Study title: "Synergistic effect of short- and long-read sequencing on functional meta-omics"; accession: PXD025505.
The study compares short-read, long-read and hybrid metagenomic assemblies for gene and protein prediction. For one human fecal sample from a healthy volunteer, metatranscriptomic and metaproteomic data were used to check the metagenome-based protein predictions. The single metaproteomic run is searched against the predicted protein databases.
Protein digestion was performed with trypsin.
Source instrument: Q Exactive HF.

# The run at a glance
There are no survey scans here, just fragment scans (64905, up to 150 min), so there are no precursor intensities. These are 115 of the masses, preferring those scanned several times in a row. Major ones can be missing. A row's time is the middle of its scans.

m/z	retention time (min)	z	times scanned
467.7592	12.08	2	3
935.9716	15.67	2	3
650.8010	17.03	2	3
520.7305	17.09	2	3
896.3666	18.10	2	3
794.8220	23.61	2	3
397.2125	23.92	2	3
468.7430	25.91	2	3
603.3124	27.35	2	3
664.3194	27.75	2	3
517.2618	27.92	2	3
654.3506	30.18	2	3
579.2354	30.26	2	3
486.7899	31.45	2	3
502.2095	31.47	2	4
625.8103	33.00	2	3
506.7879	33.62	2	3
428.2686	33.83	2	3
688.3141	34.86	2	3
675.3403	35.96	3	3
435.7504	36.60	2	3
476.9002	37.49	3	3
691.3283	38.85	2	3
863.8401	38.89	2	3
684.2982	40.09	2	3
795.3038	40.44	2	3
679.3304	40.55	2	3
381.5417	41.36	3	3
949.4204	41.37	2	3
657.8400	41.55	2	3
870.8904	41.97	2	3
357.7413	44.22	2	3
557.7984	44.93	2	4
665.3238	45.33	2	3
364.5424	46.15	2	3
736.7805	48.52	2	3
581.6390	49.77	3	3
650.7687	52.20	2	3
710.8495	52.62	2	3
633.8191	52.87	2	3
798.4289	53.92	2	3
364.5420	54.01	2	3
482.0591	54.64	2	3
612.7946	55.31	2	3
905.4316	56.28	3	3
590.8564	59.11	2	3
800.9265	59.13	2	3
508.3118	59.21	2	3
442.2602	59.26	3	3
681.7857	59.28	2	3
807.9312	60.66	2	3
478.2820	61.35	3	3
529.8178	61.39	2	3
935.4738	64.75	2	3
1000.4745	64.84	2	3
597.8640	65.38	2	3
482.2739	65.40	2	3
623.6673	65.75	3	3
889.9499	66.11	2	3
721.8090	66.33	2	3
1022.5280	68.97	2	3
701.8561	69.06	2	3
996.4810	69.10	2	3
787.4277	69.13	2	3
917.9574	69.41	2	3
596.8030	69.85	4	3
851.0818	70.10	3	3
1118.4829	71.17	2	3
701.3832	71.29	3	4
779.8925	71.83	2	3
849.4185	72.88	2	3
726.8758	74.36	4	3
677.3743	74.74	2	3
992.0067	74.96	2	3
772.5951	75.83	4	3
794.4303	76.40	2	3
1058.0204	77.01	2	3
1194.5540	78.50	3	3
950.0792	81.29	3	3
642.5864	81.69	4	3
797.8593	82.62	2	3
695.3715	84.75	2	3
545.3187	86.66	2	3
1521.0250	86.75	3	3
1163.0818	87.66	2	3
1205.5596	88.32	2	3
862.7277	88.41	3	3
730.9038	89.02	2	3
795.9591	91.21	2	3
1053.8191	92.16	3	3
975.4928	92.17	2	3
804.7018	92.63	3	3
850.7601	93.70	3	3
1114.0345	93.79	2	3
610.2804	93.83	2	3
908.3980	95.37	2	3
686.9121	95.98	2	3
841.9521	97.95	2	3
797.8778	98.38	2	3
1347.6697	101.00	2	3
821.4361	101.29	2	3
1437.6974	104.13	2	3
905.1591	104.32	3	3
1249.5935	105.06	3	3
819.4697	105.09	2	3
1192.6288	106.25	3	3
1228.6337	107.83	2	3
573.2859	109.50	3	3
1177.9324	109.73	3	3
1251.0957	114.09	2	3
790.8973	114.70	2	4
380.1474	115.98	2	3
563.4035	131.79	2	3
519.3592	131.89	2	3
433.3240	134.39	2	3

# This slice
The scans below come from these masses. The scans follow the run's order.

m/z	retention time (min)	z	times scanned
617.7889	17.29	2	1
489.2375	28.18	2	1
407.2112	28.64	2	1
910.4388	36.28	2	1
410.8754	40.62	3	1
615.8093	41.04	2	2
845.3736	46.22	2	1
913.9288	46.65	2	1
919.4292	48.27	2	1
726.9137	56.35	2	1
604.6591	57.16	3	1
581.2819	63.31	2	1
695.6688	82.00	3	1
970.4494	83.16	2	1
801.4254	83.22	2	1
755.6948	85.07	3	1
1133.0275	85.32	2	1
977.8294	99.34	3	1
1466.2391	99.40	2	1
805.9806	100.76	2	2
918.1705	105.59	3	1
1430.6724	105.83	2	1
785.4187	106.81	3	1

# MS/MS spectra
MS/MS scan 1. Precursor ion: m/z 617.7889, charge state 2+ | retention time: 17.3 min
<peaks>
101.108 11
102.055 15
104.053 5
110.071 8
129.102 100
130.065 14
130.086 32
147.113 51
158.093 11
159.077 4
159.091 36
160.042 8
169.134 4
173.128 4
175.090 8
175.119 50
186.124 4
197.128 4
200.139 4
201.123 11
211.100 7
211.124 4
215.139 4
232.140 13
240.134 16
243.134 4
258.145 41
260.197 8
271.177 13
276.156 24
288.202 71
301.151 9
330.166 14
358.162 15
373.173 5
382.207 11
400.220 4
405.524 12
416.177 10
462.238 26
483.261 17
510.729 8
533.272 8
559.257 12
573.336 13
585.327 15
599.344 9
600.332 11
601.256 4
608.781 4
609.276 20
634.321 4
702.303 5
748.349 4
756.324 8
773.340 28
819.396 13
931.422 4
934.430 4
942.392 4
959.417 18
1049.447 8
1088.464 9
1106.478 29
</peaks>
Match: KGDDANTAWEK
Est. probability: 99%
Also possible: none found
Assigned peaks: a1 at 101.108, immonium E at 102.055, y1-H2O at 129.102, y1-NH3 at 130.086, y1 at 147.113, immonium W at 159.091, b2 at 186.124, y2-H2O at 258.145, y2 at 276.156, b3 at 301.151, b4 at 416.177, y3 at 462.238, y4 at 533.272, b6 at 601.256, p-H2O²⁺ at 608.781, p-NH3²⁺ at 609.276, y5 at 634.321, b7 at 702.303, y6 at 748.349, b8-NH3 at 756.324, b8 at 773.340, y7 at 819.396, a9 at 931.422, y8 at 934.430, b9-NH3 at 942.392, b9 at 959.417, y9 at 1049.447, b10 at 1088.464, y10 at 1106.478

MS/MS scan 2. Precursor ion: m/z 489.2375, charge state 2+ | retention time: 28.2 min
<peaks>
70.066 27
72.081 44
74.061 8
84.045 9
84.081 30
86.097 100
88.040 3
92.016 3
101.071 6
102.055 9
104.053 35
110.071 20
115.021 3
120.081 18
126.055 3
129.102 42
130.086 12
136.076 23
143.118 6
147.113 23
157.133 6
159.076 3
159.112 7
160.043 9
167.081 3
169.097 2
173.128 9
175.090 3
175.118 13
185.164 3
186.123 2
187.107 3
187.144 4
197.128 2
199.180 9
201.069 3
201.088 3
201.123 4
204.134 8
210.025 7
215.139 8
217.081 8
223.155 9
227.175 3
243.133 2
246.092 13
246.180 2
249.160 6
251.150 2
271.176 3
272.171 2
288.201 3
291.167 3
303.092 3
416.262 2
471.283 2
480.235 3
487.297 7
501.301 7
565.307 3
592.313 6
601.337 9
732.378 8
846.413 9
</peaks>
Match: MNMNAQIR
Est. probability: 99%
Also possible: none found
Assigned peaks: immonium Q-NH3 at 84.045, immonium L/I at 86.097, immonium Q at 101.071, immonium M at 104.053, y1 at 175.118, b2 at 246.092, y2-NH3 at 271.176, y2 at 288.201, y3 at 416.262, p-H2O²⁺ at 480.235, y4 at 487.297, y5 at 601.337, y6 at 732.378, y7 at 846.413

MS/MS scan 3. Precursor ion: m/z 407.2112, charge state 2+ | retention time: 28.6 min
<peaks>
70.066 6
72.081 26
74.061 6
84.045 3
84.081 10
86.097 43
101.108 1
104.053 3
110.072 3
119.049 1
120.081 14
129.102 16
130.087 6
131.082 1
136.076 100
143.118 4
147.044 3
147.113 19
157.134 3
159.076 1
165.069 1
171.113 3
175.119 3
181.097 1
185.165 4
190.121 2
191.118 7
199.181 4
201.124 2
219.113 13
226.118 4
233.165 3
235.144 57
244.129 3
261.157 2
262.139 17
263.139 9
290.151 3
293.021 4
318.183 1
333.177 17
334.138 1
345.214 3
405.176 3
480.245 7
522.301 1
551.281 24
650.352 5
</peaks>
Match: YVAFADK
Est. probability: 99%
Also possible: none found
Assigned peaks: immonium V at 72.081, immonium K-NH3 at 84.081, immonium K at 101.108, immonium F at 120.081, y1-H2O at 129.102, y1-NH3 at 130.087, immonium Y at 136.076, int. VA-CO at 143.118, y1 at 147.113, int. VA at 171.113, int. AF-CO at 191.118, int. AF at 219.113, a2 at 235.144, y2-H2O at 244.129, y2 at 262.139, b2 at 263.139, int. AFA at 290.151, int. VAF at 318.183, y3 at 333.177, int. FAD at 334.138, int. AFAD at 405.176, y4 at 480.245, y5 at 551.281, y6 at 650.352

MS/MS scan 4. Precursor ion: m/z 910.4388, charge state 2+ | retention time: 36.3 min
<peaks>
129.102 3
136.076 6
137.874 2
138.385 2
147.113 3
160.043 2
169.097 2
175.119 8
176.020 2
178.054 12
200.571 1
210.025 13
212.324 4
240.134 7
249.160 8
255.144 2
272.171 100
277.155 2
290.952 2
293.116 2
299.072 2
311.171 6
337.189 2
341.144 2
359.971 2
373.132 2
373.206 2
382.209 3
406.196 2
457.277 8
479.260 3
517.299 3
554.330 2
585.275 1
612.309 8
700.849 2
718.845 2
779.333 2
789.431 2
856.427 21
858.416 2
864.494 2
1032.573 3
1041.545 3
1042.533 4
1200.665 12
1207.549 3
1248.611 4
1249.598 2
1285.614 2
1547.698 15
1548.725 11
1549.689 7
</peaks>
Match: IYEENEGKPFPQDPR as its M+1 isotope
Est. probability: 99%
Also possible: none found
Assigned peaks: immonium Y at 136.076, y1 at 175.119, a2 at 249.160, y2-NH3 at 255.144, y2 at 272.171, b2 at 277.155, int. PQD at 341.144, int. EEN at 373.132, b3 at 406.196, y5 at 612.309, y7 at 856.427, y9 at 1041.545, b13 at 1547.698

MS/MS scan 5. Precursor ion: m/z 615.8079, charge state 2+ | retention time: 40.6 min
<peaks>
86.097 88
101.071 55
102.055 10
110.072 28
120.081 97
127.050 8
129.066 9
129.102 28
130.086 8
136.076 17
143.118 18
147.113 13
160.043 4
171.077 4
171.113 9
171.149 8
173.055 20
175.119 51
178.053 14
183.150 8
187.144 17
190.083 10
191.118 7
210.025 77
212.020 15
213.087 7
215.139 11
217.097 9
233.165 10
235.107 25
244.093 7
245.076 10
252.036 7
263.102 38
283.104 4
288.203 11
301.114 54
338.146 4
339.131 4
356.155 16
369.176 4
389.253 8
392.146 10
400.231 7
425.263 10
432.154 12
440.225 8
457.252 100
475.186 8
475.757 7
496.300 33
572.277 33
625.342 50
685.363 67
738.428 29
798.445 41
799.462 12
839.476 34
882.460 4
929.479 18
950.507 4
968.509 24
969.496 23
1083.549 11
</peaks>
Match: FDETIEAHLR
Est. probability: 99%
Also possible: none found
Assigned peaks: immonium L/I at 86.097, immonium E at 102.055, immonium H at 110.072, immonium F at 120.081, y1 at 175.119, a2 at 235.107, b2 at 263.102, y2 at 288.203, int. EAH at 338.146, b3 at 392.146, y3 at 425.263, b4-H2O at 475.186, y8-H2O²⁺ at 475.757, y4 at 496.300, y5 at 625.342, y6 at 738.428, y7 at 839.476, y8-H2O at 950.507, y8 at 968.509, y9 at 1083.549

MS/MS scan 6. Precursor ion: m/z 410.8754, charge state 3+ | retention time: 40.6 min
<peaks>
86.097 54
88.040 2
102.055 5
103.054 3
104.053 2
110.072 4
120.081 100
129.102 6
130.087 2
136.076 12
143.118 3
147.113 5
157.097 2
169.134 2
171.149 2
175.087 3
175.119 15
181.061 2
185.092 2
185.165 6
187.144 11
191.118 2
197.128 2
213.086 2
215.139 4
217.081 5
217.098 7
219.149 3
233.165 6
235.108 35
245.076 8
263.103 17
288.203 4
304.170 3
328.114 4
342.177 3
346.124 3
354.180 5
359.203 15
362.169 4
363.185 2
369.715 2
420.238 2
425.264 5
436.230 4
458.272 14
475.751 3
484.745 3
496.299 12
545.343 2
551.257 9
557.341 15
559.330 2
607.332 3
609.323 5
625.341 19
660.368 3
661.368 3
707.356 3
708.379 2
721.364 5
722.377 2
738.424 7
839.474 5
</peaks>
The same neutral mass as scan 5, at another charge and at about the same time. Shared peaks include that scan's b2, y1, y2, y3, y4, y5, y6 and y7.
Match: FDETIEAHLR
Est. probability: 99%
Also possible: none found
Assigned peaks: immonium L/I at 86.097, immonium D at 88.040, immonium E at 102.055, immonium H at 110.072, immonium F at 120.081, y1 at 175.119, int. TI-CO at 187.144, int. TI-H2O at 197.128, int. TI at 215.139, int. DE-CO at 217.081, a2 at 235.108, int. DE at 245.076, b2 at 263.103, y2 at 288.203, y5-H2O²⁺ at 304.170, int. DET-H2O at 328.114, int. DET at 346.124, y6²⁺ at 369.715, y7²⁺ at 420.238, y3 at 425.264, y8-H2O²⁺ at 475.751, y4 at 496.299, y5-H2O at 607.332, y5 at 625.341, y6 at 738.424, y7 at 839.474

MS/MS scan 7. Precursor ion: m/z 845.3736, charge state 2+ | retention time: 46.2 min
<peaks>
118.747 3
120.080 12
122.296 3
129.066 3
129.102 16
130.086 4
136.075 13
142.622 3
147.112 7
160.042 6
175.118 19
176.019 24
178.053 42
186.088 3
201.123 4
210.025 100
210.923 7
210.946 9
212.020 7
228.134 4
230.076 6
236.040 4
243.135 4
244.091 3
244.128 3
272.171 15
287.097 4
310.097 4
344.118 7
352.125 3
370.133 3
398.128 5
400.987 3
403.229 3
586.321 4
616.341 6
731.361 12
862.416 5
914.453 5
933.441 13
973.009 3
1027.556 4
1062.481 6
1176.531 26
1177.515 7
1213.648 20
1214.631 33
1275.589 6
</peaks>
Match: GADGNVNEAMDNVEVR
Est. probability: 90%
Also possible: none found
Assigned peaks: b2 at 129.066, y1 at 175.118, b3 at 244.091, int. DGN at 287.097, b5-NH3 at 398.128, y3 at 403.229, y5 at 616.341, y6 at 731.361, y7 at 862.416, y8 at 933.441, y9 at 1062.481, y10 at 1176.531, y11 at 1275.589

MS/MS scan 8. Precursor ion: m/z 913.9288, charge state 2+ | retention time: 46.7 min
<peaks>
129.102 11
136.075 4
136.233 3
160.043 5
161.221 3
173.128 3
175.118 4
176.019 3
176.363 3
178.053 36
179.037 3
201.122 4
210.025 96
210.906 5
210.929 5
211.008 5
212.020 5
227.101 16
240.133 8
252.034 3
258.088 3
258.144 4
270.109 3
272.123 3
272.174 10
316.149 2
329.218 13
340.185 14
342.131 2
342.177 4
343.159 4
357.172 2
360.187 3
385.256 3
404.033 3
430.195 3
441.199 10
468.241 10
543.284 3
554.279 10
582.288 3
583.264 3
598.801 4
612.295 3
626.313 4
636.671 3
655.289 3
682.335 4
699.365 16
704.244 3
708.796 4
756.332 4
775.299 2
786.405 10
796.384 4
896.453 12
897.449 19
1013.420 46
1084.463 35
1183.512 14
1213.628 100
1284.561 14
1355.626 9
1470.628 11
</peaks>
Match: LSGVDATVAPC(+57.02)TSEEYK
Est. probability: 99%
Also possible: none found
Assigned peaks: y1-H2O at 129.102, immonium Y at 136.075, a2 at 173.128, b2 at 201.122, b3-H2O at 240.133, b3 at 258.144, int. GVD at 272.123, int. GVDA at 343.159, b6 at 543.284, y10-H2O²⁺ at 583.264, b7-H2O at 626.313, y5 at 655.289, y6 at 756.332, y8 at 1013.420, y9 at 1084.463, y10 at 1183.512, y11 at 1284.561, y12 at 1355.626, y13 at 1470.628

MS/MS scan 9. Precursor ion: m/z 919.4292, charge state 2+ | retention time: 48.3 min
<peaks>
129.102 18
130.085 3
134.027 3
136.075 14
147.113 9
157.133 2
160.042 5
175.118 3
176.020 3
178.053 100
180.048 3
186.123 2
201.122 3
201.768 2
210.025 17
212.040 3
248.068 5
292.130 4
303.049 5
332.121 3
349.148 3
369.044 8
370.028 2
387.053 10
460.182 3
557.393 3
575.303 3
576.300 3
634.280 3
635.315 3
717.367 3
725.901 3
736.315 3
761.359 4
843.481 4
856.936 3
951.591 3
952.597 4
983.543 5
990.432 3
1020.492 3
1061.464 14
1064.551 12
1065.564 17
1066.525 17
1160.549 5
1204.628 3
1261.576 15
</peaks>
Match: EGYQVTVANDGEEGLEK
Est. probability: 90%
Also possible: none found
Assigned peaks: y1-H2O at 129.102, y1-NH3 at 130.085, immonium Y at 136.075, y1 at 147.113, b3-H2O at 332.121, int. GYQ at 349.148, b4-H2O at 460.182, y5 at 575.303, y7 at 761.359, y9 at 990.432, y10 at 1061.464, y11 at 1160.549, y12 at 1261.576

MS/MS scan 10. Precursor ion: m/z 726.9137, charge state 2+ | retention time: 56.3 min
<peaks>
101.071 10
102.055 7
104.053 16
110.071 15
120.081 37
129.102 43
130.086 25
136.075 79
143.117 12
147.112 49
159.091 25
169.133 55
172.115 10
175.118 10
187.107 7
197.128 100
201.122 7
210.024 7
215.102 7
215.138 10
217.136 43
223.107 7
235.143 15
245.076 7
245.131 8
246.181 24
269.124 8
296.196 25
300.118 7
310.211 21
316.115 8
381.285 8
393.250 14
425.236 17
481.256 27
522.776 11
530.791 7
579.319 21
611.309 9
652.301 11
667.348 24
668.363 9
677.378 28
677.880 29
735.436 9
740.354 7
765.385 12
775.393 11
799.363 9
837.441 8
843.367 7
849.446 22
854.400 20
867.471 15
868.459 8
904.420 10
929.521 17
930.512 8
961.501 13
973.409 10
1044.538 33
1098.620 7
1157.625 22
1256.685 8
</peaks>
Match: VPVLN(+0.98)GHTAAVFVK
Est. probability: 99%
Also possible: none found
Assigned peaks: immonium H at 110.071, immonium F at 120.081, y1-H2O at 129.102, y1-NH3 at 130.086, y1 at 147.112, a2 at 169.133, b2 at 197.128, y2 at 246.181, b3 at 296.196, int. PVL at 310.211, y3 at 393.250, int. PVLN(+0.98) at 425.236, b10²⁺ at 481.256, y10²⁺ at 522.776, b11²⁺ at 530.791, y11²⁺ at 579.319, y13²⁺ at 677.378, y13²⁺+i at 677.880, y7 at 735.436, y9 at 929.521, b10 at 961.501, y10 at 1044.538, y11 at 1157.625, y12 at 1256.685

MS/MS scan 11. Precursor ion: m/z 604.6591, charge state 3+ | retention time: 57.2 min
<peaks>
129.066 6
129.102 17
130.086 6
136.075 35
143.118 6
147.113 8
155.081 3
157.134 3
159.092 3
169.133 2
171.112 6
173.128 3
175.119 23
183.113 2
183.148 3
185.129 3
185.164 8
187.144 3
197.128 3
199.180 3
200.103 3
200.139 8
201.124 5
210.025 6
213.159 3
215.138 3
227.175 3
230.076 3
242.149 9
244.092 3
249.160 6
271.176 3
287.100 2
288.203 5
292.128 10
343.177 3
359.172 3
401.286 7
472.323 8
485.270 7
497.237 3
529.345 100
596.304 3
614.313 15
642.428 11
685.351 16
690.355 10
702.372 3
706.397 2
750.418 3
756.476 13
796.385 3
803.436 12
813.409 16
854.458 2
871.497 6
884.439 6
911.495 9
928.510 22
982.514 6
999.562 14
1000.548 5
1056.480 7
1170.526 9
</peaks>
Match: KQLDEAQAGDNIGALLR
Est. probability: 99%
Also possible: none found
Assigned peaks: int. AG at 129.066, int. IG-CO at 143.118, int. AL-CO at 157.134, int. IG at 171.112, y1 at 175.119, int. AL at 185.129, int. LL-CO at 199.180, int. AQ at 200.103, int. LL at 227.175, int. DN at 230.076, int. QL at 242.149, int. AGD at 244.092, y2-NH3 at 271.176, int. GDN at 287.100, y2 at 288.203, b6²⁺ at 343.177, y3 at 401.286, y4 at 472.323, b4 at 485.270, y5 at 529.345, b5-H2O at 596.304, b5 at 614.313, y6 at 642.428, b6 at 685.351, y7 at 756.476, b7-NH3 at 796.385, b7 at 813.409, y8 at 871.497, b8 at 884.439, y9-NH3 at 911.495, y10 at 999.562, b11 at 1170.526

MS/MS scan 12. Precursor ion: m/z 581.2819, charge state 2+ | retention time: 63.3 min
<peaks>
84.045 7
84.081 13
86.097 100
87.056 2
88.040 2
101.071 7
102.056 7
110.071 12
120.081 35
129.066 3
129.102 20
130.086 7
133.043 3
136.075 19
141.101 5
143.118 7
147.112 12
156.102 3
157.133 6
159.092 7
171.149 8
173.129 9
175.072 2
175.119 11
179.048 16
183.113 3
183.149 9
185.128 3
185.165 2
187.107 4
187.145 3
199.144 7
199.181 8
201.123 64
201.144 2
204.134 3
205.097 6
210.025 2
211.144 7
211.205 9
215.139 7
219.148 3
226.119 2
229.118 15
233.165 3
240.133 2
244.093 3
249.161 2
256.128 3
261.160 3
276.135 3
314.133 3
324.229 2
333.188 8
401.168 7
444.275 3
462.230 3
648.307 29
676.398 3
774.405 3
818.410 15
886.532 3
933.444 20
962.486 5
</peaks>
Match: DIDGIWEGTR
Est. probability: 99%
Also possible: none found
Assigned peaks: immonium E-H2O at 84.045, immonium L/I at 86.097, a1 at 88.040, immonium E at 102.056, immonium W at 159.092, y1 at 175.119, a2 at 201.123, b2 at 229.118, y3 at 333.188, b4 at 401.168, y4 at 462.230, y5 at 648.307, y7 at 818.410, y8 at 933.444

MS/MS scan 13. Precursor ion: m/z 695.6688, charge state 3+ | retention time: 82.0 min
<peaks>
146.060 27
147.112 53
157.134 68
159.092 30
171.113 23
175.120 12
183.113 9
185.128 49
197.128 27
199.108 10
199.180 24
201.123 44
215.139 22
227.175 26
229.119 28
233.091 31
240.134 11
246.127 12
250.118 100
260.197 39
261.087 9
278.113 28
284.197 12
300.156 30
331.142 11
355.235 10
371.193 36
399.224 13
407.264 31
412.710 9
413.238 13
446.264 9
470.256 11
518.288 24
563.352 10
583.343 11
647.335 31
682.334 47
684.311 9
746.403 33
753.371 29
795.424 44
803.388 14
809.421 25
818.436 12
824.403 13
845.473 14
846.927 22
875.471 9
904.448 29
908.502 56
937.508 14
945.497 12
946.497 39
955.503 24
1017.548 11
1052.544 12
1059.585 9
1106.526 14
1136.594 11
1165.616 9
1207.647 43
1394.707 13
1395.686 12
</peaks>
Match: NYDGLQNDLDKMDGVFLK
Est. probability: 99%
Also possible: none found
Assigned peaks: y1 at 147.112, a2 at 250.118, y2 at 260.197, b2-NH3 at 261.087, b2 at 278.113, y3 at 407.264, y5 at 563.352, y13-NH3²⁺ at 753.371, y7 at 809.421, y14²⁺ at 818.436, y15²⁺ at 846.927, y16²⁺ at 904.448, y8 at 937.508, y9 at 1052.544, y10 at 1165.616, y12 at 1394.707

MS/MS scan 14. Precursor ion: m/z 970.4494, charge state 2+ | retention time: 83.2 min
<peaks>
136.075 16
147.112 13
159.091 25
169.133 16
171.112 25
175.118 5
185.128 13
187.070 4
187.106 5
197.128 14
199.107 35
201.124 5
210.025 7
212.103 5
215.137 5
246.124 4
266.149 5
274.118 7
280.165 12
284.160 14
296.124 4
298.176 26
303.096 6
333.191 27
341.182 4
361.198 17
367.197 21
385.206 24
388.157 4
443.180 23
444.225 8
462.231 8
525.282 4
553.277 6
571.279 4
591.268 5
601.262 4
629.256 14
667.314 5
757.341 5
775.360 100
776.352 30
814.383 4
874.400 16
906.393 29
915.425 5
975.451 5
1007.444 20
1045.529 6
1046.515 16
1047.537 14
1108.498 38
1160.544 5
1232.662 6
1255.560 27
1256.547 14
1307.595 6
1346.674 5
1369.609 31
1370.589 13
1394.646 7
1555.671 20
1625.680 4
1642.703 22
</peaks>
Match: TPVSWNFTTMPSEEWK
Est. probability: 99%
Also possible: none found
Assigned peaks: y1 at 147.112, immonium W at 159.091, int. PV-CO at 169.133, a2 at 171.112, int. VS at 187.106, int. PV at 197.128, b2 at 199.107, int. SW-CO at 246.124, int. PVS-H2O at 266.149, int. SW at 274.118, b3-H2O at 280.165, int. PVS at 284.160, b3 at 298.176, y2 at 333.191, b4-H2O at 367.197, b4 at 385.206, int. SWN at 388.157, y3-H2O at 444.225, y3 at 462.231, b5-H2O at 553.277, b5 at 571.279, y4 at 591.268, int. PSEEW at 629.256, b6-H2O at 667.314, y6-H2O at 757.341, y6 at 775.360, b7-H2O at 814.383, y7 at 906.393, b8-H2O at 915.425, y8 at 1007.444, y9 at 1108.498, y10 at 1255.560, y11 at 1369.609, y12 at 1555.671, y13-NH3 at 1625.680, y13 at 1642.703

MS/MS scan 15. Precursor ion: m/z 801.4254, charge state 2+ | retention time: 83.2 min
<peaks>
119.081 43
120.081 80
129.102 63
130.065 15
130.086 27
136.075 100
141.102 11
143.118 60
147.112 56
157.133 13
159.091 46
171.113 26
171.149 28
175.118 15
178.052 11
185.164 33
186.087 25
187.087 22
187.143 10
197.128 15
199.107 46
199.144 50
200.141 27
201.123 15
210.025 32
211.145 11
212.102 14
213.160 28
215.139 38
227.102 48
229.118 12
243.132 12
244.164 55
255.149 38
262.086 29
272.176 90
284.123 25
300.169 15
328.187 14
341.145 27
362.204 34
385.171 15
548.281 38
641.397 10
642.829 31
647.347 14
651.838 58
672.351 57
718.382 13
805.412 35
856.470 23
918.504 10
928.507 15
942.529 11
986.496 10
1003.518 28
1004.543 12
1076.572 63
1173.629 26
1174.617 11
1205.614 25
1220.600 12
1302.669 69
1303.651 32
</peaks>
Match: WLPEGTLSAVWNTK
Est. probability: 90%
Also possible: none found
Assigned peaks: y1-H2O at 129.102, y1-NH3 at 130.086, y1 at 147.112, immonium W at 159.091, a2 at 272.176, int. PEG at 284.123, b2 at 300.169, y3 at 362.204, int. PEGT at 385.171, y4 at 548.281, y12-H2O²⁺ at 642.829, y5 at 647.347, y12²⁺ at 651.838, y6 at 718.382, y7 at 805.412, y8 at 918.504, y10 at 1076.572, y11 at 1205.614, y12 at 1302.669

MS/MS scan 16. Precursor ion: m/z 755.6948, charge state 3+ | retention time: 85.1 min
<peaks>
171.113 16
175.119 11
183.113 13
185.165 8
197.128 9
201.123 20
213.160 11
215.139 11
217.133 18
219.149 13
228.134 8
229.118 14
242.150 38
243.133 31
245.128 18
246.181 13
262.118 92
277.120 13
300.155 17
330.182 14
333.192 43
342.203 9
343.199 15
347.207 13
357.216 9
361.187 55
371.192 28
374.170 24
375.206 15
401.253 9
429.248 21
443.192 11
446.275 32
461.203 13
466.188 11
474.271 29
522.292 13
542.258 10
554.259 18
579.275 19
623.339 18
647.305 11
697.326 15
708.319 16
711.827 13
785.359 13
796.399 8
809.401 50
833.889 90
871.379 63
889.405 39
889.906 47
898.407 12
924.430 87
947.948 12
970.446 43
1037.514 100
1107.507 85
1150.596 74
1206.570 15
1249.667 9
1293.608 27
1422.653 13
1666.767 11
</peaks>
Match: AGLEVEPFESVHVYELMC(+57.02)R
Est. probability: 99%
Also possible: none found
Assigned peaks: y1 at 175.119, b3 at 242.150, int. GLE at 300.155, int. LEV at 342.203, a4 at 343.199, b4 at 371.192, int. EPF at 374.170, int. PFES at 461.203, y3 at 466.188, y8²⁺ at 554.259, y4 at 579.275, y10²⁺ at 647.305, int. PFESVH at 697.326, y5 at 708.319, y11²⁺ at 711.827, y12²⁺ at 785.359, y13²⁺ at 833.889, y6 at 871.379, y14-H2O²⁺ at 889.405, y14-NH3²⁺ at 889.906, y14²⁺ at 898.407, y15²⁺ at 947.948, y7 at 970.446, y8 at 1107.507, y9 at 1206.570, y10 at 1293.608, y11 at 1422.653, y13 at 1666.767
Probably mixed in: GGFVLLDGETFEVK (2+, m/z 755.89): y2 at 246.181, b3 at 262.118, b4 at 361.187, b5 at 474.271, y4 at 522.292, y5 at 623.339, y7 at 809.401, y8 at 924.430, y9 at 1037.514, y10 at 1150.596, y11 at 1249.667

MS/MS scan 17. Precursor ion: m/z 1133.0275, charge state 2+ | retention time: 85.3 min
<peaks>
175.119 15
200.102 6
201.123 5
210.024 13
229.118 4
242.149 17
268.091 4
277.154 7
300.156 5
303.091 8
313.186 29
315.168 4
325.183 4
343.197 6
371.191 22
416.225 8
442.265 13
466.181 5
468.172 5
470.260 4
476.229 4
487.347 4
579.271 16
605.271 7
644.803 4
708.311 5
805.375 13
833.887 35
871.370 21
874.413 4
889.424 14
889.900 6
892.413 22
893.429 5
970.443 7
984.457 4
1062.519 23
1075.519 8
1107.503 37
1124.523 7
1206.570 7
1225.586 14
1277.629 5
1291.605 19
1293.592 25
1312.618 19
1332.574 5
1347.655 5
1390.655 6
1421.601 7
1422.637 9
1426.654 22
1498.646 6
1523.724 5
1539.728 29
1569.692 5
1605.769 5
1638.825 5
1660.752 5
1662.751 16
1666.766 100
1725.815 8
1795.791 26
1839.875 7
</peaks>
Same neutral mass as scan 16, at another charge and at about the same time. The peaks in common include scan 16's y6, y7, y8, y9, y10, y11, y13 and y13²⁺.
Match: AGLEVEPFESVHVYELMC(+57.02)R
Est. probability: 90%
Also possible: none found
Assigned peaks: y1 at 175.119, int. EV-CO at 201.123, int. EV at 229.118, b3 at 242.149, int. GLE at 300.156, a4 at 343.197, b4 at 371.191, a5 at 442.265, y3 at 466.181, b5 at 470.260, y4 at 579.271, y5 at 708.311, y13²⁺ at 833.887, y6 at 871.370, y14-NH3²⁺ at 889.900, y7 at 970.443, y8 at 1107.503, p-NH3²⁺ at 1124.523, y9 at 1206.570, b12-H2O at 1277.629, y10 at 1293.592, y11 at 1422.637, b14-H2O at 1539.728, y12 at 1569.692, y13 at 1666.766, y14 at 1795.791

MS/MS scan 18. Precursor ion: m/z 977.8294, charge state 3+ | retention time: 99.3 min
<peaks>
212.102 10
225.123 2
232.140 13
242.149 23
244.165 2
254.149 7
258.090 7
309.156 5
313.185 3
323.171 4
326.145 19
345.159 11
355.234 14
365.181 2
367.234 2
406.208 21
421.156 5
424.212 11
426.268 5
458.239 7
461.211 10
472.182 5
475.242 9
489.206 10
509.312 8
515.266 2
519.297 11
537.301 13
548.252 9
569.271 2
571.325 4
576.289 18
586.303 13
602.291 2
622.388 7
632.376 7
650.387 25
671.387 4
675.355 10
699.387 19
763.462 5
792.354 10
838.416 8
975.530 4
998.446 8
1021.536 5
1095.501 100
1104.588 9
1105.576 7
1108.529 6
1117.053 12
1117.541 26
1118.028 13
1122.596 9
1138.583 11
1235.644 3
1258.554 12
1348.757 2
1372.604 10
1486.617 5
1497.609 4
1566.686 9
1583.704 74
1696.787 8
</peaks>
Match: IQLAC(+57.02)LPPAGTILPNNYPC(+57.02)YVTGWGR
Est. probability: 99%
Also possible: none found
Assigned peaks: int. PN at 212.102, b2-NH3 at 225.123, y2 at 232.140, b2 at 242.149, int. PC(+57.02) at 258.090, int. QLA at 313.185, int. PPAG at 323.171, int. PNN at 326.145, int. LAC(+57.02) at 345.159, b3 at 355.234, int. YPC(+57.02) at 421.156, b4 at 426.268, int. LAC(+57.02)L at 458.239, y4 at 475.242, int. PNNY at 489.206, int. PPAGTI at 537.301, y9²⁺ at 548.252, b5-NH3 at 569.271, y5 at 576.289, b5 at 586.303, a6 at 671.387, y6 at 675.355, b6 at 699.387, y13²⁺ at 792.354, y7 at 838.416, y8 at 998.446, b10 at 1021.536, y9 at 1095.501, b11-H2O at 1104.588, b11-NH3 at 1105.576, y20-NH3²⁺ at 1108.529, y20²⁺ at 1117.053, b11 at 1122.596, y10 at 1258.554, b13 at 1348.757, y11 at 1372.604, y13-NH3 at 1566.686, y13 at 1583.704, y14 at 1696.787

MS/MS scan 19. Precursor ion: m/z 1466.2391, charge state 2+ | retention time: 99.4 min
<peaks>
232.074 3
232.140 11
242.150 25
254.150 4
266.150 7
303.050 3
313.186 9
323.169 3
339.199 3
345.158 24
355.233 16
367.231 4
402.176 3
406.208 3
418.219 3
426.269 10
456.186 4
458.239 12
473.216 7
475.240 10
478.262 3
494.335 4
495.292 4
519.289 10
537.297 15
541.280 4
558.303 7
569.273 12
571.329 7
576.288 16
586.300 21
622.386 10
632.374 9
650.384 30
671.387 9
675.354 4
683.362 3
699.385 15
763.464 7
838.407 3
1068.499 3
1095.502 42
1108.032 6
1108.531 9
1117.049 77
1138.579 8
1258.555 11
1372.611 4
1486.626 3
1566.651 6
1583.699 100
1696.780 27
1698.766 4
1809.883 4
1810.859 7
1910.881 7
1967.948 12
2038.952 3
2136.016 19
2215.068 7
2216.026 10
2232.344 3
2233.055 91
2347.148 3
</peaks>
Same neutral mass as scan 18, in a different charge state and at about the same time. The peaks in common include that scan's y6, y7, y9, y10, y11, y13, y14 and y20²⁺.
Match: IQLAC(+57.02)LPPAGTILPNNYPC(+57.02)YVTGWGR
Est. probability: 99%
Also possible: none found
Assigned peaks: int. AC(+57.02) at 232.074, y2 at 232.140, b2 at 242.150, int. PPA at 266.150, int. QLA at 313.186, int. PPAG at 323.169, int. LAC(+57.02) at 345.158, b3 at 355.233, int. TGWG at 402.176, y3 at 418.219, b4 at 426.269, int. LAC(+57.02)L at 458.239, int. QLAC(+57.02) at 473.216, y4 at 475.240, int. PPAGTI at 537.297, a5 at 558.303, b5-NH3 at 569.273, y5 at 576.288, b5 at 586.300, a6 at 671.387, y6 at 675.354, b6 at 699.385, y7 at 838.407, y19²⁺ at 1068.499, y9 at 1095.502, y20-H2O²⁺ at 1108.032, y20-NH3²⁺ at 1108.531, y20²⁺ at 1117.049, y10 at 1258.555, y11 at 1372.611, y12 at 1486.626, y13-NH3 at 1566.651, y13 at 1583.699, y14 at 1696.780, y15 at 1809.883, y17 at 1967.948, y18 at 2038.952, y19 at 2136.016, y20-H2O at 2215.068, y20-NH3 at 2216.026, y20 at 2233.055

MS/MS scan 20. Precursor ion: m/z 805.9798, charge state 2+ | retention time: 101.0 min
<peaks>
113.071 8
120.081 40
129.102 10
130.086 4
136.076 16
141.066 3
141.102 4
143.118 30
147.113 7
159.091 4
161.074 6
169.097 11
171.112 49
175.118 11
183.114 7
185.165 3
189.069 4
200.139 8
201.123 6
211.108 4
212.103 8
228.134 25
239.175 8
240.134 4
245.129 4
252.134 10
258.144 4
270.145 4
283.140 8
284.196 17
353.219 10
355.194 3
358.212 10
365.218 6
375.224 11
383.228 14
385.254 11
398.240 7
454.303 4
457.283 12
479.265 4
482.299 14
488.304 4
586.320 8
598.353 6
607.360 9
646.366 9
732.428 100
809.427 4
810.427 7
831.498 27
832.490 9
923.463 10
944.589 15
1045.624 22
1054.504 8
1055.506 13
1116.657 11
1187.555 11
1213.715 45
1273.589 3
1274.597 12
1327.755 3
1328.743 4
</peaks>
Match: AVLNPATLVPFLVEK
Est. probability: 99%
Also possible: none found
Assigned peaks: immonium F at 120.081, y1-H2O at 129.102, y1-NH3 at 130.086, int. PA-CO at 141.102, a2 at 143.118, y1 at 147.113, int. PA at 169.097, b2 at 171.112, int. LN-CO at 200.139, int. NP at 212.103, int. LN at 228.134, int. PF at 245.129, int. PAT-H2O at 252.134, y2-H2O at 258.144, int. PAT at 270.145, int. NPA at 283.140, b3 at 284.196, int. PFL at 358.212, y3 at 375.224, int. PATL at 383.228, b4 at 398.240, int. LVPF at 457.283, int. PATLV at 482.299, y4 at 488.304, int. PFLVE at 586.320, y11-H2O²⁺ at 598.353, y11²⁺ at 607.360, y6 at 732.428, y7 at 831.498, y8 at 944.589, y9 at 1045.624, y10 at 1116.657, y11 at 1213.715, y12 at 1327.755

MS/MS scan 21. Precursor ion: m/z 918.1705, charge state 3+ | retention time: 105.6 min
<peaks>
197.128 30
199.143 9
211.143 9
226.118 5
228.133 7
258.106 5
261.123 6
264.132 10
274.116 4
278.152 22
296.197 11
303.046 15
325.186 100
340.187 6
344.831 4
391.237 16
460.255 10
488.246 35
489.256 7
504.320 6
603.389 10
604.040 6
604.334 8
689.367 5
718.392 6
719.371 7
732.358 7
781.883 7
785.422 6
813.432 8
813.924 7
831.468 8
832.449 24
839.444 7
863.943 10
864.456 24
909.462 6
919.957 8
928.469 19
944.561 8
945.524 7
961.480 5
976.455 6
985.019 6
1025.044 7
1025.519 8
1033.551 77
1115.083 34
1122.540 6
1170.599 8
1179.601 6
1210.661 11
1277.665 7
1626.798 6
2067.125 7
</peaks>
Match: VVPVQYPLETGPNFHELIDVLLMK as its M+1 isotope
Est. probability: 45%
Also possible: VVPVQ(+0.98)YPLETGPNFHELIDVLLMK (45%)
Deamidation and a 13C precursor both add about 1 Da.
Assigned peaks for the first candidate: b2 at 199.143, y2-NH3 at 261.123, y2 at 278.152, b3 at 296.197, int. PVQ at 325.186, int. PLE at 340.187, y3 at 391.237, int. PVQY at 488.246, y4 at 504.320, y5 at 603.389, y14²⁺ at 813.432, y17²⁺ at 985.019, y18-NH3²⁺ at 1025.044, y18²⁺ at 1033.551, y19²⁺ at 1115.083, y20-NH3²⁺ at 1170.599

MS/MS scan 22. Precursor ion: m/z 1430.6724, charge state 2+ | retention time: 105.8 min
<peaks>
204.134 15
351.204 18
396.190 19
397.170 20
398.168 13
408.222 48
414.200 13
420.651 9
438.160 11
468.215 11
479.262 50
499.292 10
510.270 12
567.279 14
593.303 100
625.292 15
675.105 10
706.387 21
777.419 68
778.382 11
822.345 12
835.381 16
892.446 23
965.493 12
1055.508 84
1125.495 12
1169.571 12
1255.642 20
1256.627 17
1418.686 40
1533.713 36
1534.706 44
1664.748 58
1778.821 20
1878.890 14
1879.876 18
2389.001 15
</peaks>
Match: QLDGLGPN(+0.98)GETIMDYSIYDAINAGFGK
Est. probability: 80%
Also possible: QLDGLGPNGETIMDYSIYDAINAGFGK as its M+1 isotope (10%)
Deamidation and a 13C precursor both add about 1 Da.
Assigned peaks for the first candidate: y2 at 204.134, y3 at 351.204, b4-H2O at 396.190, b4-NH3 at 397.170, y4 at 408.222, b4 at 414.200, y5 at 479.262, b6-NH3 at 567.279, y6 at 593.303, y7 at 706.387, y8 at 777.419, b8-H2O at 778.382, b9-H2O at 835.381, y9 at 892.446, y10 at 1055.508, y12 at 1255.642, y13 at 1418.686, y14 at 1533.713, y14+i at 1534.706, y15 at 1664.748, y17 at 1878.890

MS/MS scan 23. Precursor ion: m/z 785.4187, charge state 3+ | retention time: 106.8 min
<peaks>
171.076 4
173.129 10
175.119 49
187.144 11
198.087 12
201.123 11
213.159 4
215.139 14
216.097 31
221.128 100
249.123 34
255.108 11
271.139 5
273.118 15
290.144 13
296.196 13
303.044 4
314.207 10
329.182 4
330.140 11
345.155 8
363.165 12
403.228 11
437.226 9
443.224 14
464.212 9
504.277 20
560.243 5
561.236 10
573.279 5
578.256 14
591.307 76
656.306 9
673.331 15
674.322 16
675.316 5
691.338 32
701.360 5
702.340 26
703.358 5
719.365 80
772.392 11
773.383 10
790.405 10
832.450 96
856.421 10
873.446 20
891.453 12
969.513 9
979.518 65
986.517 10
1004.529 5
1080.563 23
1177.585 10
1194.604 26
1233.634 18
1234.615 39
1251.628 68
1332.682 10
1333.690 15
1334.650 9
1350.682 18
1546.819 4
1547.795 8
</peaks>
Match: TFNTNIVTLVGNTFLQSTIN(+0.98)R
Est. probability: 99%
Also possible: none found
Assigned peaks: int. VT-CO at 173.129, y1 at 175.119, int. TL-CO at 187.144, int. NT-H2O at 198.087, int. VT at 201.123, int. IV at 213.159, int. TL at 215.139, int. NT at 216.097, a2 at 221.128, b2 at 249.123, int. VGN at 271.139, y2-NH3 at 273.118, y2 at 290.144, int. IVT-H2O at 296.196, int. IVT at 314.207, int. TNI at 329.182, int. NTN at 330.140, b3-H2O at 345.155, b3 at 363.165, y3 at 403.228, int. NTNI at 443.224, b4 at 464.212, y4 at 504.277, b5-H2O at 560.243, b5 at 578.256, y5 at 591.307, b6-H2O at 673.331, b6 at 691.338, y6-H2O at 701.360, y6-NH3 at 702.340, y6 at 719.365, b7-H2O at 772.392, b7-NH3 at 773.383, b7 at 790.405, y7 at 832.450, b8-H2O at 873.446, b8 at 891.453, y8 at 979.518, b9 at 1004.529, y9 at 1080.563, y10-NH3 at 1177.585, y10 at 1194.604, y11 at 1251.628, y12-H2O at 1332.682, y12-H2O+i at 1333.690, y14-H2O at 1546.819, y14-NH3 at 1547.795

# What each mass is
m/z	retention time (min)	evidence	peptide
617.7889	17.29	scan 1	KGDDANTAWEK
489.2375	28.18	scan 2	MNMNAQIR
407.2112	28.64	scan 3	YVAFADK
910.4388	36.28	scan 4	IYEENEGKPFPQDPR as its M+1 isotope
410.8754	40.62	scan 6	FDETIEAHLR
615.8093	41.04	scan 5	FDETIEAHLR
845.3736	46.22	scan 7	GADGNVNEAMDNVEVR
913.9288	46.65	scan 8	LSGVDATVAPC(+57.02)TSEEYK
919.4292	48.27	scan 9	EGYQVTVANDGEEGLEK
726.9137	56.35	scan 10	VPVLN(+0.98)GHTAAVFVK
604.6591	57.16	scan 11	KQLDEAQAGDNIGALLR
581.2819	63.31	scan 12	DIDGIWEGTR
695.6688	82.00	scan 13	NYDGLQNDLDKMDGVFLK
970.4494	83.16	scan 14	TPVSWNFTTMPSEEWK
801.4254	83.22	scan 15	WLPEGTLSAVWNTK
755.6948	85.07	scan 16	AGLEVEPFESVHVYELMC(+57.02)R
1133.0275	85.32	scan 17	AGLEVEPFESVHVYELMC(+57.02)R
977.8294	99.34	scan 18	IQLAC(+57.02)LPPAGTILPNNYPC(+57.02)YVTGWGR
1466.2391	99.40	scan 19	IQLAC(+57.02)LPPAGTILPNNYPC(+57.02)YVTGWGR
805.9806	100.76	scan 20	AVLNPATLVPFLVEK
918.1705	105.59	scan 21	VVPVQYPLETGPNFHELIDVLLMK as its M+1 isotope (uncertain)
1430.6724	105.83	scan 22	QLDGLGPN(+0.98)GETIMDYSIYDAINAGFGK (uncertain)
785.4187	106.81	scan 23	TFNTNIVTLVGNTFLQSTIN(+0.98)R